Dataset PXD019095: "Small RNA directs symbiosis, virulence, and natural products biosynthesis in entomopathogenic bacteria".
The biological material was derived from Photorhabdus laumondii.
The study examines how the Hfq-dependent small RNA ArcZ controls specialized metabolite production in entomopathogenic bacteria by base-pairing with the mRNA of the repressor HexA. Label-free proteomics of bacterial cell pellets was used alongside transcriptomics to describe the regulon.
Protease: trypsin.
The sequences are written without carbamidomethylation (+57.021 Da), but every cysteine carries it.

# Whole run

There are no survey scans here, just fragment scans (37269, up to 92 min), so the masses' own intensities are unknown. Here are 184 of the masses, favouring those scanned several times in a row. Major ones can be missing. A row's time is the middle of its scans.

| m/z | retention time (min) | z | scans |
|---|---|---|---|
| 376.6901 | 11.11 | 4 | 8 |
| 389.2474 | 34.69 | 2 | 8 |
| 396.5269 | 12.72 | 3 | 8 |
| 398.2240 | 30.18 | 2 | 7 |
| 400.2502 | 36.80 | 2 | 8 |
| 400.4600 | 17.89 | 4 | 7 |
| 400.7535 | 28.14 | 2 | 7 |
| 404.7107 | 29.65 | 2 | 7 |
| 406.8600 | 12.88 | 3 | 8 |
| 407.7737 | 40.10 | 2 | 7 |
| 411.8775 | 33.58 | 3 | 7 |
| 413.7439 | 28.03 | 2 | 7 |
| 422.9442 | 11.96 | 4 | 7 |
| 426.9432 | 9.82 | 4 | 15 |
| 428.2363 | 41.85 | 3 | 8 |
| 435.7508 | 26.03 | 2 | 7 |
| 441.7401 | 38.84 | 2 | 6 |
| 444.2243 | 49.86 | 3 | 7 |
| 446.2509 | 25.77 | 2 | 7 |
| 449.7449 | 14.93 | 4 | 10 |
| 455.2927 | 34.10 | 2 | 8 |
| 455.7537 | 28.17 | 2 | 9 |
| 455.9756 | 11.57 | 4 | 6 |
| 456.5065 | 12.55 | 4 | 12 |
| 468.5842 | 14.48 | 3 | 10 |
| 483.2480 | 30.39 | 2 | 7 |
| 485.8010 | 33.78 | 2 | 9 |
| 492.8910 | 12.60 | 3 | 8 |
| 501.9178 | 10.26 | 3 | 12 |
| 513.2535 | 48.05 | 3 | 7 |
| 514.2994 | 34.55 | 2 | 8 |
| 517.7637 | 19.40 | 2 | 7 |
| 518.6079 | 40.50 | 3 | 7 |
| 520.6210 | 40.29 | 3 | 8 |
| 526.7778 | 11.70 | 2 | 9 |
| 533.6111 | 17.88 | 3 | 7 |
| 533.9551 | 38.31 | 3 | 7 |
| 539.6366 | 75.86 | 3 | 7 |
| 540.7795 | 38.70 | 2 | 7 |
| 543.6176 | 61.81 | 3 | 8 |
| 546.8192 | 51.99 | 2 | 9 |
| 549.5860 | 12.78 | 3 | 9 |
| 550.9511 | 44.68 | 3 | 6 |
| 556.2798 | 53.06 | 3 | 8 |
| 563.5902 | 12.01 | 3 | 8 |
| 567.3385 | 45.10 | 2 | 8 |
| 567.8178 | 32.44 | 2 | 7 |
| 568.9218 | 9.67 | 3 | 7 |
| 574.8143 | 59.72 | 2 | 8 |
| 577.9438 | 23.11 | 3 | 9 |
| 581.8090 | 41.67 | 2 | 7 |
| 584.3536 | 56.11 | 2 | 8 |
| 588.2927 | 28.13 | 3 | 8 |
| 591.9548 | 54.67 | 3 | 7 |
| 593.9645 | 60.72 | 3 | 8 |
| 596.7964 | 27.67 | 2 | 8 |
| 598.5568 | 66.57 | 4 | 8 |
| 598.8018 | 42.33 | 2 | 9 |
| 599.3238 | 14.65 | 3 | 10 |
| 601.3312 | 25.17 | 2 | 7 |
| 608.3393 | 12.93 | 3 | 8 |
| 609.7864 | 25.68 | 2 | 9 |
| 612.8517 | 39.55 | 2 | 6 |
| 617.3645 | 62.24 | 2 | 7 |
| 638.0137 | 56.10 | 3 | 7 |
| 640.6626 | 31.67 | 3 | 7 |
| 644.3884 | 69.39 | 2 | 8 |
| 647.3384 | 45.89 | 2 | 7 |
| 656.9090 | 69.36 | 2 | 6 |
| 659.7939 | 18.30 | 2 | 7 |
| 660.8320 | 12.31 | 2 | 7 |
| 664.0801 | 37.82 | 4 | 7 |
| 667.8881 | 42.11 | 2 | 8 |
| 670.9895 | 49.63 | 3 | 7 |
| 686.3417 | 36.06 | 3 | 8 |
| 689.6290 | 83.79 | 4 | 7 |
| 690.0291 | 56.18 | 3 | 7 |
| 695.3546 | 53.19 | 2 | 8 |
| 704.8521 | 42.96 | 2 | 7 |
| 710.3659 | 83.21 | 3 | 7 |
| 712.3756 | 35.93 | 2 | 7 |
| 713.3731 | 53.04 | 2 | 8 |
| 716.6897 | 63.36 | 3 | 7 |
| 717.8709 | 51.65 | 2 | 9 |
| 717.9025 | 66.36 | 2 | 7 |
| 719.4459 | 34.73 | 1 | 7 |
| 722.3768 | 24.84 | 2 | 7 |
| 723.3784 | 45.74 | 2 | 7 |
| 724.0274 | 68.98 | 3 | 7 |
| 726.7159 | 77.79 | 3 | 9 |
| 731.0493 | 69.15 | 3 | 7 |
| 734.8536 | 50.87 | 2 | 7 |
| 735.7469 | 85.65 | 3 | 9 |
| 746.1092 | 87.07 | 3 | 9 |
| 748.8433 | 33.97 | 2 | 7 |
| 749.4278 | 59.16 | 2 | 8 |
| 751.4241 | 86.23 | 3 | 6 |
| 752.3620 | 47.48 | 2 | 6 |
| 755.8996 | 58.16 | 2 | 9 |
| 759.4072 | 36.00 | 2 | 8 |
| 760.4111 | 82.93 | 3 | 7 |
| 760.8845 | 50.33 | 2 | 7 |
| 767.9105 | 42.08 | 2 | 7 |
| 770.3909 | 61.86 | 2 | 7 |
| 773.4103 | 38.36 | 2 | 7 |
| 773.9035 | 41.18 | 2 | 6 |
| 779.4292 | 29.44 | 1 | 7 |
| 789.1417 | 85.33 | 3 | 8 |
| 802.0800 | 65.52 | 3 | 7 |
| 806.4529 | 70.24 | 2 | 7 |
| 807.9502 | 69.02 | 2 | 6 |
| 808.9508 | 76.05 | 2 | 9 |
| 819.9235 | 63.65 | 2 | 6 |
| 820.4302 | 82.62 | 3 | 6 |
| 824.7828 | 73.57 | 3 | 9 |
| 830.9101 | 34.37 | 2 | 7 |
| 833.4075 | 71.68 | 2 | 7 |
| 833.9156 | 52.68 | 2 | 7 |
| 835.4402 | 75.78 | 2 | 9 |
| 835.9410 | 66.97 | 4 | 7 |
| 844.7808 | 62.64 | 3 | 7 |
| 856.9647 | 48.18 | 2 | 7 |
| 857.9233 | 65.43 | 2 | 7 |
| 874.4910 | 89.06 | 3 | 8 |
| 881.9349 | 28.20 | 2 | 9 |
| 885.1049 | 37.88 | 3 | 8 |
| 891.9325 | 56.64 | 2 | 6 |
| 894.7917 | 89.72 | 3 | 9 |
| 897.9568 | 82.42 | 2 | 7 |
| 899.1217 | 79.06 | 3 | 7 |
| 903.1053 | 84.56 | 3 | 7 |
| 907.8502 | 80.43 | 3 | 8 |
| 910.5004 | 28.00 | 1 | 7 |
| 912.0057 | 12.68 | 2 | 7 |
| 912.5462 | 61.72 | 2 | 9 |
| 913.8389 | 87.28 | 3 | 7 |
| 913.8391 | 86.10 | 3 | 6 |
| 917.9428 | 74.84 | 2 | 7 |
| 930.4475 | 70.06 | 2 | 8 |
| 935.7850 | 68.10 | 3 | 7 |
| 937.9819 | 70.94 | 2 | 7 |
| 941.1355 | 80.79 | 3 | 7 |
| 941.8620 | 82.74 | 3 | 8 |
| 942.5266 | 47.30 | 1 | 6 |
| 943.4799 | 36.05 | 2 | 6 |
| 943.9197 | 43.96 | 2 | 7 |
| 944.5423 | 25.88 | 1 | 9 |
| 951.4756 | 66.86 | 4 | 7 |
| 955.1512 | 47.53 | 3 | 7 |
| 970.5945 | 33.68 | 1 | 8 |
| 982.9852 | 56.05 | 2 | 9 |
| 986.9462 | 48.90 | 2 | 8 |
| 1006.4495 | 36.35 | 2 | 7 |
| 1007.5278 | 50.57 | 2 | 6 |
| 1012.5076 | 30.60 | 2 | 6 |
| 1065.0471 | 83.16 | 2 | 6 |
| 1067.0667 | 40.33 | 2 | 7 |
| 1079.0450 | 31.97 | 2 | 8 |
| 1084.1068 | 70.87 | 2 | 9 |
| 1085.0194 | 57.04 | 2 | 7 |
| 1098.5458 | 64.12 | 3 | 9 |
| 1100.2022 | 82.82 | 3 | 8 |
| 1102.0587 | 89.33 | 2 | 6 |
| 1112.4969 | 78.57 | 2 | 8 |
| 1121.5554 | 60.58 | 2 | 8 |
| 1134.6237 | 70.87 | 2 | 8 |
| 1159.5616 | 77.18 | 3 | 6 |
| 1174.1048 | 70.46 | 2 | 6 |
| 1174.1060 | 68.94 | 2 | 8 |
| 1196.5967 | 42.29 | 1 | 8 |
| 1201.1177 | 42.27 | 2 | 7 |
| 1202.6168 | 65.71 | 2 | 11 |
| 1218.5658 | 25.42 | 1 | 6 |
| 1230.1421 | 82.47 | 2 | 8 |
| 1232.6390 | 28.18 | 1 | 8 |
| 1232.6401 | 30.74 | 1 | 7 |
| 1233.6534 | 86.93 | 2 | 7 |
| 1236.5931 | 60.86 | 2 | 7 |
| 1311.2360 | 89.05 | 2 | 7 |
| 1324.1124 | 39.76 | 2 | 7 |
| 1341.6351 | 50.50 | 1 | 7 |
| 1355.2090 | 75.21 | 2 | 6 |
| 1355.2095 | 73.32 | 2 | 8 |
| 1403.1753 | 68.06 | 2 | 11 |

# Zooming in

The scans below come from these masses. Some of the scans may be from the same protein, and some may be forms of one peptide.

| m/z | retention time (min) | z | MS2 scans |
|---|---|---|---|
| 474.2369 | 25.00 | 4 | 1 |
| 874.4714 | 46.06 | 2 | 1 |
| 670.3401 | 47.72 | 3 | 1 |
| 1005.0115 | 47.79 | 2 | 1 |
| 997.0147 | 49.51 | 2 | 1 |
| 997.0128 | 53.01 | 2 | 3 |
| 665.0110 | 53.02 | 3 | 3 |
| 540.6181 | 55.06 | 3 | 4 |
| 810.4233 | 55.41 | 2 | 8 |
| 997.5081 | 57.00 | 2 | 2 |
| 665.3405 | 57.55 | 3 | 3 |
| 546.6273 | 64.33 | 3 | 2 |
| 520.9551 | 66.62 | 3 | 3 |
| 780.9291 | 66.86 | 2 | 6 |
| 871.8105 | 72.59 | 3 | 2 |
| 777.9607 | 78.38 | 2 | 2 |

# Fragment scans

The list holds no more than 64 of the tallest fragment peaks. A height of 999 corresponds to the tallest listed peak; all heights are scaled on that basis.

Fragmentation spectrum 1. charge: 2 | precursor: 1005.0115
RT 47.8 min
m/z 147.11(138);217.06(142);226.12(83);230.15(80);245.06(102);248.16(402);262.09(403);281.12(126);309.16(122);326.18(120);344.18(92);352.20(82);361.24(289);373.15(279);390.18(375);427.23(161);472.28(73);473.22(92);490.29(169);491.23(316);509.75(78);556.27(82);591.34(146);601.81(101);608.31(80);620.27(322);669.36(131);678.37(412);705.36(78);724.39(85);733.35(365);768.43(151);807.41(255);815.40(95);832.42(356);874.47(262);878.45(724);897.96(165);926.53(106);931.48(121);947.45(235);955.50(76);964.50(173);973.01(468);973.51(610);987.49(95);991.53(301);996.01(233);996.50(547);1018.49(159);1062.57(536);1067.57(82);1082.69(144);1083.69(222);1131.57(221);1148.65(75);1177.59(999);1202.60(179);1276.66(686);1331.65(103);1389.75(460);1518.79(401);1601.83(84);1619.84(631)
Proposed peptide: M(+15.99)NKTELVDAIAESTELTK - 99%
From: DNA-binding protein HU-alpha (hupA, A0A6L9JV78)
Peaks accounted for:
1177.59 y11
878.45 y8
1276.66 y12
1619.84 y15
973.51 y9-H2O
996.50 parent-NH3 2+
1062.57 y10
973.01 parent-CH4SO 2+
1389.75 y13
678.37 y6
262.09 b2
248.16 y2
1518.79 y14
390.18 b3
733.35 b6
832.42 b7
620.27 b5
491.23 b4
991.53 y9
361.24 y3
373.15 b3-NH3
874.47 y16 2+
807.41 y7
947.45 b8
996.01 parent-H2O 2+
1131.57 b10
1202.60 b11
490.29 y4
427.23 b4-CH4SO
1018.49 b9
768.43 b7-CH4SO
591.34 y5
147.11 y1
669.36 b6-CH4SO
931.48 y17 2+
326.18 b3-CH4SO
1331.65 b12
245.06 b2-NH3
601.81 b11 2+
815.40 b7-NH3
473.22 b4-H2O
344.18 int. TEL
1601.83 y15-H2O
556.27 b5-CH4SO
1067.57 b10-CH4SO
230.15 y2-H2O
705.36 a6
509.75 b9 2+
472.28 y4-H2O

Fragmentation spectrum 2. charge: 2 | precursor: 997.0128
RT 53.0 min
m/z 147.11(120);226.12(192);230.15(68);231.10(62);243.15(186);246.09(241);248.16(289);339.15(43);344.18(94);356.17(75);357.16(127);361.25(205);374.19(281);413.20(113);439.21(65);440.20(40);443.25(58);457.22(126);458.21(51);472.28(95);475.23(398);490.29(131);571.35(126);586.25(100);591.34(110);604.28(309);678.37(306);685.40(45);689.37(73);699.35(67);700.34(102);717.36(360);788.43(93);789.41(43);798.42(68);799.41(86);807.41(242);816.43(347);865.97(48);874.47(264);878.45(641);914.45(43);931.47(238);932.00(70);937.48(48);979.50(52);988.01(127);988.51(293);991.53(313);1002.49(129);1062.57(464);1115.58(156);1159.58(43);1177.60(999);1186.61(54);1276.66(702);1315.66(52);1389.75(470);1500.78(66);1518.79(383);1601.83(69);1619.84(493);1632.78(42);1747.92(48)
Compared with scan 1, this peptide measures about 16.00 Da lighter. Recurring here: that scan's y9, y10, y11, y12, y13, y14, y15 and y16 2+. Moved by the same mass: that scan's b2 to 246.09, b3 to 374.19, b4 to 475.23, b5 to 604.28, b6 to 717.36.
Proposed peptide: MNKTELVDAIAESTELTK - 99%
From: DNA-binding protein HU-alpha (hupA, A0A6L9JV78)
Peaks accounted for:
1177.60 y11
1276.66 y12
878.45 y8
1619.84 y15
1389.75 y13
1062.57 y10
475.23 b4
1518.79 y14
717.36 b6
816.43 b7
991.53 y9
604.28 b5
678.37 y6
988.51 parent-NH3 2+
248.16 y2
374.19 b3
874.47 y16 2+
807.41 y7
246.09 b2
361.25 y3
243.15 int. NK
1115.58 b10
490.29 y4
1002.49 b9
988.01 parent-H2O 2+
357.16 b3-NH3
457.22 b4-H2O
147.11 y1
591.34 y5
700.34 b6-NH3
472.28 y4-H2O
344.18 int. TEL
788.43 a7
799.41 b7-NH3
356.17 b3-H2O
689.37 a6
1601.83 y15-H2O
798.42 b7-H2O
230.15 y2-H2O
699.35 b6-H2O
1500.78 y14-H2O
231.10 int. TE
443.25 int. TELV
1186.61 b11
1315.66 b12
458.21 b4-NH3
1747.92 y16
1159.58 y11-H2O
1632.78 b15

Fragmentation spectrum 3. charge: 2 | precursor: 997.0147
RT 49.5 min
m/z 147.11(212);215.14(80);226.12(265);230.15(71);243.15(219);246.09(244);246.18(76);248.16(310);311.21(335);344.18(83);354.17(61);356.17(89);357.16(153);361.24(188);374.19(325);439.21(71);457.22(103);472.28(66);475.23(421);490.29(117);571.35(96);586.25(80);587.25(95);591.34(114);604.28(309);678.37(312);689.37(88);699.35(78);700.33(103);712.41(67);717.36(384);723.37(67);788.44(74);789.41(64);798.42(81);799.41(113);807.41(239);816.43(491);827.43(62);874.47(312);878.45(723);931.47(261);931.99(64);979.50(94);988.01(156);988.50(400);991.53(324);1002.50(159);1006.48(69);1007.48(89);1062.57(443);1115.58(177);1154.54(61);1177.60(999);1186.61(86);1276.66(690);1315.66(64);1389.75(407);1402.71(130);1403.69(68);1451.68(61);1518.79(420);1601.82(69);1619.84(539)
Same precursor as scan 2, but 3 min earlier. Shared peaks include that scan's y9, y10, y11, y12, y13, y14, y15 and y16 2+.
Proposed peptide: MNKTELVDAIAESTELTK - 99%
From: DNA-binding protein HU-alpha (hupA, A0A6L9JV78)
Peaks accounted for:
1177.60 y11
878.45 y8
1276.66 y12
1619.84 y15
816.43 b7
1062.57 y10
475.23 b4
1518.79 y14
1389.75 y13
988.50 parent-NH3 2+
717.36 b6
374.19 b3
991.53 y9
874.47 y16 2+
678.37 y6
248.16 y2
604.28 b5
246.09 b2
807.41 y7
243.15 int. NK
147.11 y1
361.24 y3
1115.58 b10
1002.50 b9
988.01 parent-H2O 2+
357.16 b3-NH3
490.29 y4
591.34 y5
799.41 b7-NH3
457.22 b4-H2O
700.33 b6-NH3
587.25 b5-NH3
356.17 b3-H2O
689.37 a6
1186.61 b11
344.18 int. TEL
798.42 b7-H2O
215.14 int. LT
699.35 b6-H2O
788.44 a7
230.15 y2-H2O
1601.82 y15-H2O
472.28 y4-H2O
1315.66 b12

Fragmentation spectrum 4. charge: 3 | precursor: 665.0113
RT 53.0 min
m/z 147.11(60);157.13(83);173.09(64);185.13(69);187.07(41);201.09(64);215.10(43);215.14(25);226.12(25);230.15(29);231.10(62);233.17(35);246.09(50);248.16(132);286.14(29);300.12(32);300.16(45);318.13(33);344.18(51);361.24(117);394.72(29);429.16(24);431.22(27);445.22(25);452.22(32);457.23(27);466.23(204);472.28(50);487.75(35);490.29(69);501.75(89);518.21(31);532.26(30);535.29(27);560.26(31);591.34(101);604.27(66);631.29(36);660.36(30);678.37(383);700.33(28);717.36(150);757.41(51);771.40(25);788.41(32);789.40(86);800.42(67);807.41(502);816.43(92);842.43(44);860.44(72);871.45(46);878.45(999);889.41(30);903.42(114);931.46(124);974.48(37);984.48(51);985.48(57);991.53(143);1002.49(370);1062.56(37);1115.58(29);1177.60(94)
The same neutral mass as scan 2, in a different charge state and at about the same time. Shared peaks include scan 2's y4, y5, y6, y7, y8, y9, y10 and y11.
Proposed peptide: MNKTELVDAIAESTELTK - 99%
From: DNA-binding protein HU-alpha (hupA, A0A6L9JV78)
Peaks accounted for:
878.45 y8
807.41 y7
678.37 y6
1002.49 b9
466.23 b8 2+
717.36 b6
991.53 y9
248.16 y2
931.46 b8
361.24 y3
591.34 y5
1177.60 y11
816.43 b7
501.75 b9 2+
789.40 y7-H2O
157.13 int. AI-CO
860.44 y8-H2O
490.29 y4
185.13 int. AI
604.27 b5
173.09 int. AE-CO
201.09 int. AE
231.10 int. TE
147.11 y1
985.48 b9-H2O iso1
984.48 b9-H2O
344.18 int. TEL
472.28 y4-H2O
246.09 b2
300.16 int. DAI
215.10 int. VD
187.07 int. DA
1062.56 y10
487.75 y9-NH3 2+
318.13 int. EST
300.12 int. EST-H2O
660.36 y6-H2O
286.14 int. VDA
1115.58 b10
230.15 y2-H2O
700.33 b6-NH3
431.22 y8-NH3 2+
457.23 b4-H2O
445.22 int. TELT
215.14 int. LT

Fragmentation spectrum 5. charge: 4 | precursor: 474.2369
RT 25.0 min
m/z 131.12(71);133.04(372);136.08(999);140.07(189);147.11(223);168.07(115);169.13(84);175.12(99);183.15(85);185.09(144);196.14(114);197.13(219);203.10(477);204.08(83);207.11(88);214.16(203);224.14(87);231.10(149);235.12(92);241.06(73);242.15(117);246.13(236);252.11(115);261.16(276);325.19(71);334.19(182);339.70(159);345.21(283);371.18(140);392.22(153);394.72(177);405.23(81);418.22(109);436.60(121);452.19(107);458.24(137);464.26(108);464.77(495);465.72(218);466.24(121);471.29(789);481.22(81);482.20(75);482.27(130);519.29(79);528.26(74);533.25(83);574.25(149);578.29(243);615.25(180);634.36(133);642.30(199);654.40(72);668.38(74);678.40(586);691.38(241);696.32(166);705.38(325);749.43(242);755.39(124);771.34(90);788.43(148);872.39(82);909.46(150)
Proposed peptide: TEGGHIYNLCAPVHPTK - 99%
From: NAD-dependent epimerase/dehydratase family protein (GPY51_00540, A0A6L9JDU8)
Peaks accounted for:
136.08 Y immonium
678.40 y6
203.10 a2
133.04 C(cam) immonium
345.21 y3
749.43 y7
147.11 y1
334.19 int. PVH
339.70 y6 2+
909.46 y8
231.10 b2
482.27 y4
252.11 int. GGH
464.26 y4-H2O
872.39 b8
405.23 int. APVH
482.20 b5
528.26 int. HIYN
Another precursor seems to contribute: HADGAYLYDVDGK, charge 3, m/z 475.22; its peaks: y4 418.22, b5 452.19, y5 533.25, b6 615.25, y6 696.32

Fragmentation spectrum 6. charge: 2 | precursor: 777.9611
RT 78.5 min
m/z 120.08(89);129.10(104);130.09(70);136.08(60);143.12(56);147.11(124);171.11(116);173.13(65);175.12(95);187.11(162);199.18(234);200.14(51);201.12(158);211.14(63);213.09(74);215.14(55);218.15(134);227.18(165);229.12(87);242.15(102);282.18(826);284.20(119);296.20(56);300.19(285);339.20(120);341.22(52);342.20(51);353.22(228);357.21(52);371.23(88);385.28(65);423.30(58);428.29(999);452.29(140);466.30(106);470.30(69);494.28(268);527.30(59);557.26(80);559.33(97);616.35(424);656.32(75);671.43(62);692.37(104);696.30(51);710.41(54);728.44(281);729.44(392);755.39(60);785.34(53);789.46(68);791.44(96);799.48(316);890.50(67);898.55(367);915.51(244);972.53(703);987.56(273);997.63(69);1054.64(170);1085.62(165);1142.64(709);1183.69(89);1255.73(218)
Proposed peptide: VSIIGLGWLGMPLAK - 99%
From: NAD-dependent epimerase/dehydratase family protein (GPY51_00540, A0A6L9JDU8)
Peaks accounted for:
428.29 y4
282.18 b3-H2O
1142.64 y11
972.53 y9
616.35 y6
729.44 y7
300.19 b3
915.51 y8
199.18 int. II-CO
1255.73 y12
1085.62 y10
227.18 int. II
187.11 b2
201.12 y2-NH3
452.29 b5-H2O
218.15 y2
147.11 y1
284.20 int. IIG
171.11 int. IG
129.10 y1-H2O
559.33 y5
371.23 int. SIIG
130.09 y1-NH3
470.30 b5
211.14 int. PL
143.12 int. IG-CO
341.22 int. IGLG
200.14 y2-H2O

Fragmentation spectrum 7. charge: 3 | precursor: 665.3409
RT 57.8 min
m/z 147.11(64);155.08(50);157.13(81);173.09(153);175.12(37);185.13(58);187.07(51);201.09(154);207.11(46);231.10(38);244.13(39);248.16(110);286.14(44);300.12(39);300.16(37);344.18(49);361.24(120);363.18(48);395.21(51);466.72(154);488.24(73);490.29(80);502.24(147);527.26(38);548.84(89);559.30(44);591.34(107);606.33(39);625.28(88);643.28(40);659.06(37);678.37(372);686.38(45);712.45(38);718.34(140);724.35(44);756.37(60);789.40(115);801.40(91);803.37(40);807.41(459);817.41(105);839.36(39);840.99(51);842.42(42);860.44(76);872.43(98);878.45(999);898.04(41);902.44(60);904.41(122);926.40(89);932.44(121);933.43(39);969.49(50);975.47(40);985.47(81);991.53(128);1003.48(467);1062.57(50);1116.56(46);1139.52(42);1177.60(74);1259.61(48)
Against scan 3, the neutral mass is about 0.99 Da heavier. Shared peaks include scan 3's y4, y5, y6, y7, y8, y9, y10 and y11. Moved by the same mass: that scan's b6 to 718.34, b7 to 817.41, b9 to 1003.48, b10 to 1116.56.
Proposed peptide: MN(+0.98)KTELVDAIAESTELTK - 95%
From: DNA-binding protein HU-alpha (hupA, A0A6L9JV78)
Peaks accounted for:
878.45 y8
1003.48 b9
807.41 y7
678.37 y6
201.09 int. AE
466.72 b8 2+
173.09 int. AE-CO
502.24 b9 2+
718.34 b6
991.53 y9
932.44 b8
361.24 y3
789.40 y7-H2O
248.16 y2
591.34 y5
817.41 b7
157.13 int. AI-CO
985.47 b9-H2O
490.29 y4
860.44 y8-H2O
1177.60 y11
147.11 y1
185.13 int. AI
187.07 int. DA
1062.57 y10
344.18 int. TEL
1116.56 b10
686.38 y13-H2O 2+
286.14 int. VDA
975.47 a9
244.13 int. N(+0.98)K
933.43 b8 iso1
231.10 int. TE
300.16 int. DAI

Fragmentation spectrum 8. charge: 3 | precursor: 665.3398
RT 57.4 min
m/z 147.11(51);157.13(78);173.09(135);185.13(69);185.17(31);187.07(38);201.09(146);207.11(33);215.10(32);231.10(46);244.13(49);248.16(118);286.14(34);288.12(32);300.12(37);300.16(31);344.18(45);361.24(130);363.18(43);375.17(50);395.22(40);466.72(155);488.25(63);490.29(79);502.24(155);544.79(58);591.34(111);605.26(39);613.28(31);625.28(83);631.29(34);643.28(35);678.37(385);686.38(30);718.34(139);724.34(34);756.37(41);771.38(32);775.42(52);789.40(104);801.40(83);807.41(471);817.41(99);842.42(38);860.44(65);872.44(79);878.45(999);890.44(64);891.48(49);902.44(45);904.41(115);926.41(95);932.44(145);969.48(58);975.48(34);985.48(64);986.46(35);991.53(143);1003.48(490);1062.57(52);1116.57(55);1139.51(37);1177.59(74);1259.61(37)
The same precursor as scan 7 and at about the same time. Shared peaks include scan 7's y4, y5, y6, y7, y8, y9, y10 and y11.
Proposed peptide: MN(+0.98)KTELVDAIAESTELTK - 98%
From: DNA-binding protein HU-alpha (hupA, A0A6L9JV78)
Peaks accounted for:
878.45 y8
1003.48 b9
807.41 y7
678.37 y6
502.24 b9 2+
466.72 b8 2+
201.09 int. AE
932.44 b8
991.53 y9
718.34 b6
173.09 int. AE-CO
361.24 y3
248.16 y2
591.34 y5
789.40 y7-H2O
817.41 b7
490.29 y4
157.13 int. AI-CO
1177.59 y11
185.13 int. AI
860.44 y8-H2O
985.48 b9-H2O
1116.57 b10
1062.57 y10
147.11 y1
375.17 b3
244.13 int. N(+0.98)K
231.10 int. TE
344.18 int. TEL
605.26 b5
187.07 int. DA
986.46 b9-H2O iso1
286.14 int. VDA
975.48 a9
288.12 int. AES
215.10 int. VD
300.16 int. DAI
686.38 y13-H2O 2+

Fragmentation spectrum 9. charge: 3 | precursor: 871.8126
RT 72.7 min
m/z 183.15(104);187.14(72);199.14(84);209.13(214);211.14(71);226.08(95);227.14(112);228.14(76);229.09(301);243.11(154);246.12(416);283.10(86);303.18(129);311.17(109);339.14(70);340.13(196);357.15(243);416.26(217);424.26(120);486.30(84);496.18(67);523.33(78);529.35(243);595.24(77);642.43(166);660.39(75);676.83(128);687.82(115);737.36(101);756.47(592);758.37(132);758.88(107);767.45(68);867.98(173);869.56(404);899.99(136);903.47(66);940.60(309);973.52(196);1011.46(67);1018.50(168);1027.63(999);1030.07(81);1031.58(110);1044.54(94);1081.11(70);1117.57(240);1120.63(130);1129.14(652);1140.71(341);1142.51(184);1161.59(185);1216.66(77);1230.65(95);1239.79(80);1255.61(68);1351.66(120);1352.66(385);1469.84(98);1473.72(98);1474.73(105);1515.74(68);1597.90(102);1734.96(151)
Proposed peptide: GGNQPVNLVHQDDVISAINLLIQR - 99%
From: NAD-dependent epimerase/dehydratase family protein (GPY51_00540, A0A6L9JDU8)
Peaks accounted for:
1027.63 y9
1129.14 y20 2+
756.47 y6
869.56 y7
1140.71 y10
940.60 y8
229.09 b3
529.35 y4
357.15 b4
416.26 y3
340.13 b4-NH3
867.98 y15 2+
642.43 y5
243.11 int. NQ
1734.96 y15
1120.63 y20-NH3 2+
303.18 y2
424.26 int. PVNL
687.82 b13 2+
311.17 int. PVN
1474.73 b14 iso1
1597.90 y14
737.36 b14 2+
1469.84 y13
1473.72 b14
1239.79 y11
523.33 int. PVNLV
228.14 int. NL
660.39 int. PVNLVH
339.14 b4-H2O
496.18 int. HQDD

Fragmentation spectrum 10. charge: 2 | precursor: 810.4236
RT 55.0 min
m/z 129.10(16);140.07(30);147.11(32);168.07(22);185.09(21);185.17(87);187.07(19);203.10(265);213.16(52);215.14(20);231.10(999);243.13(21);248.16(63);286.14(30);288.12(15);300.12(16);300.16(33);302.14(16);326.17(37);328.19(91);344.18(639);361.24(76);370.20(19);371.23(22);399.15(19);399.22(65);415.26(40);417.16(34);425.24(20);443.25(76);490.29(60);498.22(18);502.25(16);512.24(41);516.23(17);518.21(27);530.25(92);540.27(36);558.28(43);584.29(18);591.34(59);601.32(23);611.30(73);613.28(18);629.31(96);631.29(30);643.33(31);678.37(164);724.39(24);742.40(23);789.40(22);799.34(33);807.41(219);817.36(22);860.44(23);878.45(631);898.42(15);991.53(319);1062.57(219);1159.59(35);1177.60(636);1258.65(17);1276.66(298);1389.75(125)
Relative to scan 2, this peptide measures about 373.18 Da lighter. Shared peaks include that scan's y6, y7, y8, y9, y10, y11, y12 and y13. Moved by the same mass: that scan's b5 to 231.10 (b2 here), b6 to 344.18 (b3 here), b7 to 443.25 (b4 here), b9 to 629.31 (b6 here), b10 to 742.40 (b7 here).
Proposed peptide: TELVDAIAESTELTK - 99%
From: DNA-binding protein HU-alpha (hupA, A0A6L9JV78)
Peaks accounted for:
231.10 b2
344.18 b3
1177.60 y11
878.45 y8
991.53 y9
1276.66 y12
203.10 a2
807.41 y7
1062.57 y10
678.37 y6
1389.75 y13
629.31 b6
328.19 int. LVD
185.17 int. LV-CO
443.25 b4
361.24 y3
611.30 b6-H2O
399.22 int. LVDA
248.16 y2
490.29 y4
591.34 y5
213.16 int. LV
558.28 b5
415.26 a4
326.17 b3-H2O
540.27 b5-H2O
1159.59 y11-H2O
300.16 int. DAI
147.11 y1
286.14 int. VDA
724.39 b7-H2O
860.44 y8-H2O
742.40 b7
601.32 a6
789.40 y7-H2O
243.13 int. EL
215.14 int. LT
425.24 b4-H2O
187.07 int. DA
1258.65 y12-H2O
129.10 y1-H2O
288.12 int. AES

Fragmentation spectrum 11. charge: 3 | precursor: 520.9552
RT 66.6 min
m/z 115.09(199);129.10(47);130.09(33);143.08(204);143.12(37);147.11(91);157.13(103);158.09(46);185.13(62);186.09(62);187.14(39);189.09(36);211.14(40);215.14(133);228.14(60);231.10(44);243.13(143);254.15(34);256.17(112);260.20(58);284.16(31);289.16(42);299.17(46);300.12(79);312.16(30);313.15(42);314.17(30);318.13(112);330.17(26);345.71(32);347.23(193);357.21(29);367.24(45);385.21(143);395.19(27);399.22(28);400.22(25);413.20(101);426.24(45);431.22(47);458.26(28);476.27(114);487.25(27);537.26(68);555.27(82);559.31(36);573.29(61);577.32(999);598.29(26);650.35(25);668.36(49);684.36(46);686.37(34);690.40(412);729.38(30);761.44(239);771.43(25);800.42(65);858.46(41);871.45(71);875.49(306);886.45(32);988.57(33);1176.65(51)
Proposed peptide: AALESTLNAITESLK - 99%
From: DNA-binding protein HU-alpha (hupA, A0A6L9JV78)
Peaks accounted for:
577.32 y5
690.40 y6
875.49 y8
761.44 y7
143.08 b2
115.09 a2
347.23 y3
243.13 int. LE
385.21 b4
215.14 int. TL
476.27 y4
256.17 b3
318.13 int. EST
157.13 int. AL-CO
147.11 y1
555.27 b6-H2O
300.12 int. EST-H2O
871.45 b9
800.42 b8
185.13 int. AL
186.09 int. NA
573.29 b6
228.14 int. LN
260.20 y2
1176.65 y11
668.36 b7-H2O
431.22 int. LEST
129.10 y1-H2O
158.09 int. NA-CO
299.17 int. LNA
231.10 int. TE
289.16 y5 2+
858.46 y8-NH3
187.14 int. TL-CO
559.31 y5-H2O
189.09 int. ST
686.37 b7
130.09 y1-NH3
988.57 y9
345.71 y6 2+
312.16 int. LES-H2O
314.17 int. ALE
357.21 a4
458.26 y4-H2O
330.17 int. LES
400.22 int. TLNA

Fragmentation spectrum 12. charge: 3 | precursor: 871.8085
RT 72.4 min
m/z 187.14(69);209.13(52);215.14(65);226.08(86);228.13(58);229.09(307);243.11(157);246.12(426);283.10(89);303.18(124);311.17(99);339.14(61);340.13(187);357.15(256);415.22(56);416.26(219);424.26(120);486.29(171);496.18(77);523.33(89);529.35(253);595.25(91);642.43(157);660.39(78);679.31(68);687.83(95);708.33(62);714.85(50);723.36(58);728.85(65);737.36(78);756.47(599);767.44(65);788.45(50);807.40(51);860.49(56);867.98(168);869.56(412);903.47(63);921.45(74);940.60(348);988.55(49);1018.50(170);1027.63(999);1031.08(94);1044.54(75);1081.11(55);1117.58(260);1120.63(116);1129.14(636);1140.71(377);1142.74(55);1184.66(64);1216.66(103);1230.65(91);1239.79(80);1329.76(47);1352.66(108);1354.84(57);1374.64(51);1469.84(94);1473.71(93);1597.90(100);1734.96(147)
Same precursor as scan 9 and at about the same time. Shared peaks include that scan's y9, y10, y11, y13, y14, y15, y15 2+ and y20 2+.
Proposed peptide: GGNQPVNLVHQDDVISAINLLIQR - 99%
From: NAD-dependent epimerase/dehydratase family protein (GPY51_00540, A0A6L9JDU8)
Peaks accounted for:
1027.63 y9
1129.14 y20 2+
756.47 y6
869.56 y7
1140.71 y10
940.60 y8
229.09 b3
357.15 b4
529.35 y4
416.26 y3
340.13 b4-NH3
867.98 y15 2+
642.43 y5
243.11 int. NQ
1734.96 y15
303.18 y2
424.26 int. PVNL
1120.63 y20-NH3 2+
1597.90 y14
311.17 int. PVN
687.83 b13 2+
1469.84 y13
1031.08 y18 2+
1473.71 b14
523.33 int. PVNLV
1239.79 y11
660.39 int. PVNLVH
737.36 b14 2+
496.18 int. HQDD
679.31 b13-NH3 2+
728.85 b14-NH3 2+
1184.66 y21-NH3 2+
339.14 b4-H2O
228.13 int. NL
1374.64 b13
Another precursor seems to contribute: TIAELVEQFNLPIEK, charge 2, m/z 872.48; its peaks: b2 215.14, b4 415.22, y4 486.29, y7 860.49, y8 988.55, y9 1117.58, y10 1216.66, y11 1329.76

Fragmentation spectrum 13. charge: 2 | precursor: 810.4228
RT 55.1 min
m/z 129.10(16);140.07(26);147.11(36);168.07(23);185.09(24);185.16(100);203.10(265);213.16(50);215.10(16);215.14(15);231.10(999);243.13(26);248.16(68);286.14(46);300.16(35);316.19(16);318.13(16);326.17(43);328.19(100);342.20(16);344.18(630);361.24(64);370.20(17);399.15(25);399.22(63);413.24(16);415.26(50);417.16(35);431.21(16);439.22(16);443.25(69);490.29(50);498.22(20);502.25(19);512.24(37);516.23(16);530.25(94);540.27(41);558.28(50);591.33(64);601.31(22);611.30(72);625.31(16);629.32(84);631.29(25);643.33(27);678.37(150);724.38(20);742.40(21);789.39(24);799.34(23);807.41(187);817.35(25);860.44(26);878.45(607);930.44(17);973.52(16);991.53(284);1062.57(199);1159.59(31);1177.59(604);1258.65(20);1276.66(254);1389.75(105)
Same precursor as scan 10 and at about the same time. The peaks in common include that scan's y6, y7, y8, y9, y10, y11, y12 and y13.
Proposed peptide: TELVDAIAESTELTK - 99%
From: DNA-binding protein HU-alpha (hupA, A0A6L9JV78)
Peaks accounted for:
231.10 b2
344.18 b3
878.45 y8
1177.59 y11
991.53 y9
203.10 a2
1276.66 y12
1062.57 y10
807.41 y7
678.37 y6
1389.75 y13
185.16 int. LV-CO
328.19 int. LVD
629.32 b6
611.30 b6-H2O
443.25 b4
248.16 y2
361.24 y3
591.33 y5
399.22 int. LVDA
490.29 y4
558.28 b5
213.16 int. LV
415.26 a4
286.14 int. VDA
326.17 b3-H2O
540.27 b5-H2O
147.11 y1
300.16 int. DAI
1159.59 y11-H2O
243.13 int. EL
860.44 y8-H2O
601.31 a6
742.40 b7
724.38 b7-H2O
1258.65 y12-H2O
129.10 y1-H2O
431.21 y8-NH3 2+
316.19 a3
318.13 int. EST
215.10 int. VD
342.20 int. ELV
973.52 y9-H2O
215.14 int. LT

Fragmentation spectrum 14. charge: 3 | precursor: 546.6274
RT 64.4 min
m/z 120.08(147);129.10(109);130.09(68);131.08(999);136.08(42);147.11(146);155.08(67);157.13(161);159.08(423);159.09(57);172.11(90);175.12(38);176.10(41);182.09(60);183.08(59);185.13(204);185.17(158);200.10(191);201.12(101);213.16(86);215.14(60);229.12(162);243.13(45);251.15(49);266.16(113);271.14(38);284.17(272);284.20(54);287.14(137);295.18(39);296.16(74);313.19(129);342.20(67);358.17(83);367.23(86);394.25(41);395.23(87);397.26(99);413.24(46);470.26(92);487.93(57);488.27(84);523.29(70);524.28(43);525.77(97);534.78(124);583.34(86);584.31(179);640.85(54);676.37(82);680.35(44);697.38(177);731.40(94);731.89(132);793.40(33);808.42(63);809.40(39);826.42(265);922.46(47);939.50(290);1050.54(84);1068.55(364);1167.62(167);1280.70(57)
Proposed peptide: SAQALVELENWLHK - 99%
From: NAD-dependent epimerase/dehydratase family protein (GPY51_00540, A0A6L9JDU8)
Peaks accounted for:
131.08 a2
159.08 b2
1068.55 y8
939.50 y7
284.17 y2
826.42 y6
185.13 int. AL
200.10 int. AQ
584.31 y9 2+
697.38 y5
1167.62 y9
229.12 int. VE
157.13 int. AL-CO
185.17 int. LV-CO
147.11 y1
287.14 b3
731.89 y12-NH3 2+
313.19 int. QAL
534.78 y8 2+
266.16 y2-H2O
129.10 y1-H2O
201.12 int. VE-CO
397.26 y3
525.77 y8-H2O 2+
731.40 y12-H2O 2+
470.26 y7 2+
172.11 int. AQ-CO
213.16 int. LV
583.34 y4
1050.54 y8-H2O
358.17 b4
676.37 y11 2+
130.09 y1-NH3
342.20 int. LVE
808.42 y6-H2O
215.14 int. EL-CO
159.09 W immonium
1280.70 y10
284.20 int. ALV
640.85 y10 2+
251.15 int. LH
413.24 int. ALVE
243.13 int. EL
680.35 y5-NH3
809.40 y6-NH3
271.14 int. AQA

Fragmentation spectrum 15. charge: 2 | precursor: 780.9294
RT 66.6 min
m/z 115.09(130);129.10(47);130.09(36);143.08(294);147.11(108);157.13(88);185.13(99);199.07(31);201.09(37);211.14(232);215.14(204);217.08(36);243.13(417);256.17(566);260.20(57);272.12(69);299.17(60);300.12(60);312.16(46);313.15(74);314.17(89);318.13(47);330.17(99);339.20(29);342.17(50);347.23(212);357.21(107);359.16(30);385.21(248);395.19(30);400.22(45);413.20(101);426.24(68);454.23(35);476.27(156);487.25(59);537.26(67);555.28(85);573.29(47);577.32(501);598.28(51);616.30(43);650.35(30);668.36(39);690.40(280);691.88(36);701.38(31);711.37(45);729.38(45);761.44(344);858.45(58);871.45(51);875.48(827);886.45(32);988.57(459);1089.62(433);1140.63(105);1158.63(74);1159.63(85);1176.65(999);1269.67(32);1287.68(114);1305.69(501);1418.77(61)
The same neutral mass as scan 11, at another charge and at about the same time. The peaks in common include scan 11's y3, y4, y5, y6, y7, y8, y9 and y11.
Proposed peptide: AALESTLNAITESLK - 99%
From: DNA-binding protein HU-alpha (hupA, A0A6L9JV78)
Peaks accounted for:
1176.65 y11
875.48 y8
256.17 b3
577.32 y5
1305.69 y12
988.57 y9
1089.62 y10
243.13 int. LE
761.44 y7
143.08 b2
690.40 y6
385.21 b4
347.23 y3
215.14 int. TL
476.27 y4
115.09 a2
1287.68 y12-H2O
147.11 y1
357.21 a4
185.13 int. AL
330.17 int. LES
314.17 int. ALE
157.13 int. AL-CO
555.28 b6-H2O
1159.63 y11-NH3
1158.63 y11-H2O
1418.77 y13
299.17 int. LNA
300.12 int. EST-H2O
858.45 y8-NH3
260.20 y2
871.45 b9
573.29 b6
318.13 int. EST
129.10 y1-H2O
312.16 int. LES-H2O
400.22 int. TLNA
668.36 b7-H2O
130.09 y1-NH3
217.08 int. ES
454.23 b5-H2O
199.07 int. ES-H2O
701.38 y13-NH3 2+

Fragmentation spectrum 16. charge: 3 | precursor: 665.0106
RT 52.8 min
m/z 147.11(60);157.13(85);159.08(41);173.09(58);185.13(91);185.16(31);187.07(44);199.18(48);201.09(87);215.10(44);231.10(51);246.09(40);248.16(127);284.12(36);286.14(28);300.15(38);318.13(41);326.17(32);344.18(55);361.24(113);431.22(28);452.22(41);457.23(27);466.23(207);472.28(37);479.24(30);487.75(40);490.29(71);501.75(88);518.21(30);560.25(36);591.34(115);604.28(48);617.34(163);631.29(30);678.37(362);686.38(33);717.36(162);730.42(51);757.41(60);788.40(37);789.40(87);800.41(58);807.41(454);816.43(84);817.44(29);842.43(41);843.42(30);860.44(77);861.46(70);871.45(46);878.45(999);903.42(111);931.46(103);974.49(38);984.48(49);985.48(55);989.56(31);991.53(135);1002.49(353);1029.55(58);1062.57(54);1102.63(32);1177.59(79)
Same neutral mass as scan 2, in a different charge state and at about the same time. Shared peaks include scan 2's y4, y5, y6, y7, y8, y9, y10 and y11.
Proposed peptide: MNKTELVDAIAESTELTK - 99%
From: DNA-binding protein HU-alpha (hupA, A0A6L9JV78)
Peaks accounted for:
878.45 y8
807.41 y7
678.37 y6
1002.49 b9
466.23 b8 2+
717.36 b6
991.53 y9
248.16 y2
591.34 y5
361.24 y3
931.46 b8
185.13 int. AI
501.75 b9 2+
789.40 y7-H2O
201.09 int. AE
157.13 int. AI-CO
816.43 b7
1177.59 y11
860.44 y8-H2O
490.29 y4
147.11 y1
173.09 int. AE-CO
344.18 int. TEL
985.48 b9-H2O iso1
1062.57 y10
231.10 int. TE
984.48 b9-H2O
604.28 b5
215.10 int. VD
187.07 int. DA
318.13 int. EST
159.08 int. DA-CO
487.75 y9-NH3 2+
246.09 b2
300.15 int. DAI
974.49 a9
472.28 y4-H2O
326.17 int. TEL-H2O
817.44 b7 iso1
286.14 int. VDA
431.22 y8-NH3 2+
457.23 b4-H2O

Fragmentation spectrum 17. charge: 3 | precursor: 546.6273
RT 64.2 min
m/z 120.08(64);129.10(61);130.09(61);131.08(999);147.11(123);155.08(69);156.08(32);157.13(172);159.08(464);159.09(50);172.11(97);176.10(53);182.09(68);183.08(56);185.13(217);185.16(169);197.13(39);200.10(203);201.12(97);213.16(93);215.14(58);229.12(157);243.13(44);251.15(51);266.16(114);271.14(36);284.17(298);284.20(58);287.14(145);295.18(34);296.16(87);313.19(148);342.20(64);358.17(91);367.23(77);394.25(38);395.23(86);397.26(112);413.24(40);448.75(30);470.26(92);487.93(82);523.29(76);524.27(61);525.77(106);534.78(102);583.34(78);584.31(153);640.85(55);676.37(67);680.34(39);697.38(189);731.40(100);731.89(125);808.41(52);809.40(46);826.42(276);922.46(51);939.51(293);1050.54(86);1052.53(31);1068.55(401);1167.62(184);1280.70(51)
The same precursor as scan 14 and at about the same time. Recurring here: scan 14's y7 2+, y8, y8 2+, y9, y9 2+, y10, y10 2+ and y11 2+.
Proposed peptide: SAQALVELENWLHK - 99%
From: NAD-dependent epimerase/dehydratase family protein (GPY51_00540, A0A6L9JDU8)
Peaks accounted for:
131.08 a2
159.08 b2
1068.55 y8
284.17 y2
939.51 y7
826.42 y6
185.13 int. AL
200.10 int. AQ
697.38 y5
1167.62 y9
157.13 int. AL-CO
185.16 int. LV-CO
229.12 int. VE
584.31 y9 2+
313.19 int. QAL
287.14 b3
731.89 y12-NH3 2+
147.11 y1
266.16 y2-H2O
397.26 y3
525.77 y8-H2O 2+
534.78 y8 2+
731.40 y12-H2O 2+
172.11 int. AQ-CO
201.12 int. VE-CO
213.16 int. LV
470.26 y7 2+
358.17 b4
1050.54 y8-H2O
583.34 y4
676.37 y11 2+
342.20 int. LVE
129.10 y1-H2O
130.09 y1-NH3
215.14 int. EL-CO
284.20 int. ALV
640.85 y10 2+
808.41 y6-H2O
1280.70 y10
251.15 int. LH
159.09 W immonium
809.40 y6-H2O iso1
243.13 int. EL
413.24 int. ALVE
271.14 int. AQA

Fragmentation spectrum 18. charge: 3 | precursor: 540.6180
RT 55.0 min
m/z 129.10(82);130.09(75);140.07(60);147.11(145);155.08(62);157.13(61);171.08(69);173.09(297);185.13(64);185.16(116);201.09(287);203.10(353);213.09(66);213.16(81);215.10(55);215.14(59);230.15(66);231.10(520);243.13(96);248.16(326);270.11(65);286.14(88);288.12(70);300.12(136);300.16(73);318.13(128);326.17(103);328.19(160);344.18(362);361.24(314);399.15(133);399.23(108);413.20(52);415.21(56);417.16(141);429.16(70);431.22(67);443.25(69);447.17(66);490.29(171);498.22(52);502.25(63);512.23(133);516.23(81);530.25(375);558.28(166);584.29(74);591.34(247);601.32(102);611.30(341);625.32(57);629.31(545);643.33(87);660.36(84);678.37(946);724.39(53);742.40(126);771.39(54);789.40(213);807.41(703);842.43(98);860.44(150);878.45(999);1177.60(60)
The same neutral mass as scan 10, in a different charge state and at about the same time. The peaks in common include that scan's y2, y3, y4, y5, y6, y7, y8 and y11.
Proposed peptide: TELVDAIAESTELTK - 99%
From: DNA-binding protein HU-alpha (hupA, A0A6L9JV78)
Peaks accounted for:
878.45 y8
678.37 y6
807.41 y7
629.31 b6
231.10 b2
344.18 b3
203.10 a2
611.30 b6-H2O
248.16 y2
361.24 y3
173.09 int. AE-CO
201.09 int. AE
591.34 y5
789.40 y7-H2O
490.29 y4
558.28 b5
328.19 int. LVD
860.44 y8-H2O
147.11 y1
300.12 int. EST-H2O
318.13 int. EST
742.40 b7
185.16 int. LV-CO
399.23 int. LVDA
326.17 b3-H2O
601.32 a6
243.13 int. EL
286.14 int. VDA
660.36 y6-H2O
129.10 y1-H2O
213.16 int. LV
130.09 y1-NH3
300.16 int. DAI
288.12 int. AES
443.25 b4
431.22 y8-NH3 2+
230.15 y2-H2O
213.09 b2-H2O
447.17 int. ESTE
270.11 int. AES-H2O
185.13 int. AI
157.13 int. AI-CO
1177.60 y11
215.14 int. LT
215.10 int. VD
724.39 b7-H2O

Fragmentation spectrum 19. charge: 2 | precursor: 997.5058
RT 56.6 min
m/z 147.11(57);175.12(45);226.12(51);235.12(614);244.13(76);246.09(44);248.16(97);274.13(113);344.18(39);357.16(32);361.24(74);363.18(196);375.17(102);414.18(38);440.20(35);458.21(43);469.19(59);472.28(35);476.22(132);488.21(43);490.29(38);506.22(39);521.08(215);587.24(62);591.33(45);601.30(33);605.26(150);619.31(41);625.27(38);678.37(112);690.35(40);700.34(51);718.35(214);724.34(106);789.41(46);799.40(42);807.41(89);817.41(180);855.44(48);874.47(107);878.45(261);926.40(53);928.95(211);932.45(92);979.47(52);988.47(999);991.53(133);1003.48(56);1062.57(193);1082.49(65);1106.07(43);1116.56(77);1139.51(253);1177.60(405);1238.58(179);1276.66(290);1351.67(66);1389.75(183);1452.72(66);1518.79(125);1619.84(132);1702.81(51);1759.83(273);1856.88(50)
Same neutral mass as scan 8, at another charge. The peaks in common include scan 8's y4, y5, y6, y7, y8, y9, y10 and y11.
Proposed peptide: MN(+0.98)KTELVDAIAESTELTK - 90%
From: DNA-binding protein HU-alpha (hupA, A0A6L9JV78)
Peaks accounted for:
1177.60 y11
1276.66 y12
878.45 y8
718.35 b6
1062.57 y10
1389.75 y13
817.41 b7
605.26 b5
991.53 y9
476.22 b4
1619.84 y15
1518.79 y14
678.37 y6
874.47 y16 2+
375.17 b3
248.16 y2
807.41 y7
1116.56 b10
244.13 int. N(+0.98)K
361.24 y3
147.11 y1
1003.48 b9
700.34 b6-H2O
789.41 a7
591.33 y5
458.21 b4-H2O
799.40 b7-H2O
690.35 a6
344.18 int. TEL
490.29 y4
472.28 y4-H2O
357.16 b3-H2O

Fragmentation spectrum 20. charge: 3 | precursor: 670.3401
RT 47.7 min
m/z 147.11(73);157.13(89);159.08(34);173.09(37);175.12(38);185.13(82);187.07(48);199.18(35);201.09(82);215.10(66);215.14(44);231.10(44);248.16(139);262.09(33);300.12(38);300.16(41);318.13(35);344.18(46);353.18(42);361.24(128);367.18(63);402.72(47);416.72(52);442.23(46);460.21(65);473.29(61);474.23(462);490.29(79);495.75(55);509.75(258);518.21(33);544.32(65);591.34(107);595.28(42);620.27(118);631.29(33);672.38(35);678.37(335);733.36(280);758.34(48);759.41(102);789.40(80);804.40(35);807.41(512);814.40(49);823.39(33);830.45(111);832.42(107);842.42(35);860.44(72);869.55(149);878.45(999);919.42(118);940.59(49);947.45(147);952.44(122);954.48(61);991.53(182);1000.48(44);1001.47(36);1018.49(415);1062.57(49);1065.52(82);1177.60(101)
The same neutral mass as scan 1, in a different charge state and at about the same time. Shared peaks include scan 1's y4, y5, y6, y7, y8, y9, y10 and y11.
Proposed peptide: M(+15.99)NKTELVDAIAESTELTK - 99%
From: DNA-binding protein HU-alpha (hupA, A0A6L9JV78)
Peaks accounted for:
878.45 y8
807.41 y7
474.23 b8 2+
1018.49 b9
678.37 y6
733.36 b6
509.75 b9 2+
991.53 y9
947.45 b8
248.16 y2
361.24 y3
620.27 b5
832.42 b7
591.34 y5
1177.60 y11
157.13 int. AI-CO
201.09 int. AE
185.13 int. AI
789.40 y7-H2O
490.29 y4
147.11 y1
860.44 y8-H2O
215.10 int. VD
367.18 b6 2+
954.48 b9-CH4SO
416.72 b7 2+
1062.57 y10
187.07 int. DA
344.18 int. TEL
215.14 int. LT
1000.48 b9-H2O
231.10 int. TE
300.16 int. DAI
300.12 int. EST-H2O
173.09 int. AE-CO
1001.47 b9-NH3
318.13 int. EST
159.08 int. DA-CO
262.09 b2

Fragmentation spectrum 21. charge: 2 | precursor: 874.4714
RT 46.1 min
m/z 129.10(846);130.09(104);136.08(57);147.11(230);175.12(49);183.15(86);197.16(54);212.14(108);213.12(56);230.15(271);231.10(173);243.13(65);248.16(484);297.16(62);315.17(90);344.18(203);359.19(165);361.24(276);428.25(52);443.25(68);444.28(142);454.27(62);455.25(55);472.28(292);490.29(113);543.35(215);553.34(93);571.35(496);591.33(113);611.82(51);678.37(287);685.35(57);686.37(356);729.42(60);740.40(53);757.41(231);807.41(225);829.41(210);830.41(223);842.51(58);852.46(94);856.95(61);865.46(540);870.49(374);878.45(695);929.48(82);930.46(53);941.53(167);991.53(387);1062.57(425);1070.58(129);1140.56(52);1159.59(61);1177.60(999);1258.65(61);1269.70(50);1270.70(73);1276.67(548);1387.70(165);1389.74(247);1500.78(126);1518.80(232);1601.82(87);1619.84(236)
Compared with scan 10, the neutral mass is about 128.10 Da heavier. Shared peaks include scan 10's y6, y7, y8, y9, y10, y11, y12 and y13. Shifted by that mass: that scan's b2 to 359.19 (b3 here), b3 to 472.28 (b4 here), b4 to 571.35 (b5 here), b5 to 686.37 (b6 here), b6 to 757.41 (b7 here).
Proposed peptide: KTELVDAIAESTELTK - 99%
From: DNA-binding protein HU-alpha (hupA, A0A6L9JV78)
Peaks accounted for:
1177.60 y11
129.10 y1-H2O
878.45 y8
1276.67 y12
865.46 parent-H2O 2+
571.35 b5
248.16 y2
1062.57 y10
991.53 y9
870.49 b8
686.37 b6
472.28 b4
678.37 y6
361.24 y3
230.15 b2
1389.74 y13
1619.84 y15
1518.80 y14
757.41 b7
147.11 y1
807.41 y7
543.35 a5
344.18 int. TEL
231.10 int. TE
941.53 b9
359.19 b3
1387.70 b13
444.28 a4
1070.58 b10
1500.78 b14
490.29 y4
591.33 y5
212.14 b2-H2O
130.09 y1-NH3
553.34 b5-H2O
1601.82 b15
443.25 int. TELV
243.13 int. EL
454.27 b4-H2O
1159.59 y11-H2O
1258.65 b12
729.42 a7
842.51 a8
685.35 b13-H2O 2+
213.12 b2-NH3
455.25 b4-NH3

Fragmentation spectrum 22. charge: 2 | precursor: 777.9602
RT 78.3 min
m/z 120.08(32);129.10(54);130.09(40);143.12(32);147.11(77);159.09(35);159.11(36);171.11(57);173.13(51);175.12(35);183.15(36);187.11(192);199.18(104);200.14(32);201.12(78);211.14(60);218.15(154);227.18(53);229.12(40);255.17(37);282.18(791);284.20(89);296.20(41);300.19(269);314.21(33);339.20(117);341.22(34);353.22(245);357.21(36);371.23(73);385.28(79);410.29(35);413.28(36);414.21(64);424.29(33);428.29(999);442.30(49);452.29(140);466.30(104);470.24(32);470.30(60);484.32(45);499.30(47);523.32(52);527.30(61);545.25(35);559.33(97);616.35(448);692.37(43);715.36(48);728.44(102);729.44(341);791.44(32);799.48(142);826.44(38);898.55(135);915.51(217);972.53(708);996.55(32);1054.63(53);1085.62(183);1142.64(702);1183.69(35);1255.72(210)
Same precursor as scan 6 and at about the same time. Shared peaks include scan 6's y5, y6, y7, y8, y9, y10, y11 and y12.
Proposed peptide: VSIIGLGWLGMPLAK - 99%
From: NAD-dependent epimerase/dehydratase family protein (GPY51_00540, A0A6L9JDU8)
Peaks accounted for:
428.29 y4
282.18 b3-H2O
972.53 y9
1142.64 y11
616.35 y6
729.44 y7
300.19 b3
915.51 y8
1255.72 y12
187.11 b2
1085.62 y10
218.15 y2
452.29 b5-H2O
199.18 int. II-CO
559.33 y5
284.20 int. IIG
201.12 y2-NH3
147.11 y1
371.23 int. SIIG
414.21 int. GLGW
211.14 int. PL
470.30 b5
171.11 int. IG
129.10 y1-H2O
227.18 int. II
442.30 a5
130.09 y1-NH3
183.15 int. PL-CO
159.11 a2
159.09 W immonium
341.22 int. IGLG
314.21 y3-NH3
200.14 y2-H2O
143.12 int. IG-CO

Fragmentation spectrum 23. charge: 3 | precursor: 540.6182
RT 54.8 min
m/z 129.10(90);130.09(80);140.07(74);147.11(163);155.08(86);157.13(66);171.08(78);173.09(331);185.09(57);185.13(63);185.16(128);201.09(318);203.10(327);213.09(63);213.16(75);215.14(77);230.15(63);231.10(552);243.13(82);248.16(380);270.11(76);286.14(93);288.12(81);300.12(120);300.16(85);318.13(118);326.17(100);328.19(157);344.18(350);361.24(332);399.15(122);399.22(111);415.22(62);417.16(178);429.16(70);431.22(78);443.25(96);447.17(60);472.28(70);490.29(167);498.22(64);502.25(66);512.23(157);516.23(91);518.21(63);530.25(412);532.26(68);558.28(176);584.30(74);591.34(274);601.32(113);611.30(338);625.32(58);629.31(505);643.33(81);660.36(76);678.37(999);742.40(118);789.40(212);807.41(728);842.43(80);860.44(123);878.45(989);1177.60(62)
Same neutral mass as scan 10, at another charge and at about the same time. Shared peaks include that scan's y2, y3, y4, y5, y6, y7, y8 and y11.
Proposed peptide: TELVDAIAESTELTK - 99%
From: DNA-binding protein HU-alpha (hupA, A0A6L9JV78)
Peaks accounted for:
678.37 y6
878.45 y8
807.41 y7
231.10 b2
629.31 b6
248.16 y2
344.18 b3
611.30 b6-H2O
361.24 y3
173.09 int. AE-CO
203.10 a2
201.09 int. AE
591.34 y5
789.40 y7-H2O
558.28 b5
490.29 y4
147.11 y1
328.19 int. LVD
185.16 int. LV-CO
860.44 y8-H2O
300.12 int. EST-H2O
318.13 int. EST
742.40 b7
601.32 a6
399.22 int. LVDA
326.17 b3-H2O
443.25 b4
286.14 int. VDA
129.10 y1-H2O
300.16 int. DAI
243.13 int. EL
288.12 int. AES
130.09 y1-NH3
431.22 y8-NH3 2+
215.14 int. LT
270.11 int. AES-H2O
660.36 y6-H2O
213.16 int. LV
472.28 y4-H2O
157.13 int. AI-CO
213.09 b2-H2O
185.13 int. AI
230.15 y2-H2O
1177.60 y11
447.17 int. ESTE

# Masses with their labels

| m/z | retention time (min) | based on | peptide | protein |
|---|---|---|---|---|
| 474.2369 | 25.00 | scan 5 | TEGGHIYNLCAPVHPTK | NAD-dependent epimerase/dehydratase family protein (A0A6L9JDU8) |
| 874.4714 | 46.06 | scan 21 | KTELVDAIAESTELTK | hupA |
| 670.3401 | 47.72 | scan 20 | M(+15.99)NKTELVDAIAESTELTK | hupA |
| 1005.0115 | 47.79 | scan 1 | M(+15.99)NKTELVDAIAESTELTK | hupA |
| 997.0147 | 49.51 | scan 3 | MNKTELVDAIAESTELTK | hupA |
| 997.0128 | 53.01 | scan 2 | MNKTELVDAIAESTELTK | hupA |
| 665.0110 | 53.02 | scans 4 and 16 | MNKTELVDAIAESTELTK | hupA |
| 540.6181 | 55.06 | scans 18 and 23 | TELVDAIAESTELTK | hupA |
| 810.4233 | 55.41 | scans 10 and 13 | TELVDAIAESTELTK | hupA |
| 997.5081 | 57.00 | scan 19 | MN(+0.98)KTELVDAIAESTELTK | hupA |
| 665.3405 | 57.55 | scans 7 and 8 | MN(+0.98)KTELVDAIAESTELTK | hupA |
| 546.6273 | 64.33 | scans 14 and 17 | SAQALVELENWLHK | NAD-dependent epimerase/dehydratase family protein (A0A6L9JDU8) |
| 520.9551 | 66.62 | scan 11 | AALESTLNAITESLK | hupA |
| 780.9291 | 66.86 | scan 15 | AALESTLNAITESLK | hupA |
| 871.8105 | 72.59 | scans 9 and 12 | GGNQPVNLVHQDDVISAINLLIQR | NAD-dependent epimerase/dehydratase family protein (A0A6L9JDU8) |
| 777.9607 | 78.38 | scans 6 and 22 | VSIIGLGWLGMPLAK | NAD-dependent epimerase/dehydratase family protein (A0A6L9JDU8) |

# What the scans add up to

- Scans 1, 2, 3, 4, 7, 8, 10, 11, 13, 15, 16, 18, 19, 20, 21 and 23: 4 peptides of DNA-binding protein HU-alpha (hupA, A0A6L9JV78). These scans cover residues 1-18 and 23-37 of its 90 residues.
- Scans 5, 6, 9, 12, 14, 17 and 22: 4 peptides of NAD-dependent epimerase/dehydratase family protein (GPY51_00540, A0A6L9JDU8). These scans cover residues 4-18, 135-148 and 181-221 of its 275 residues.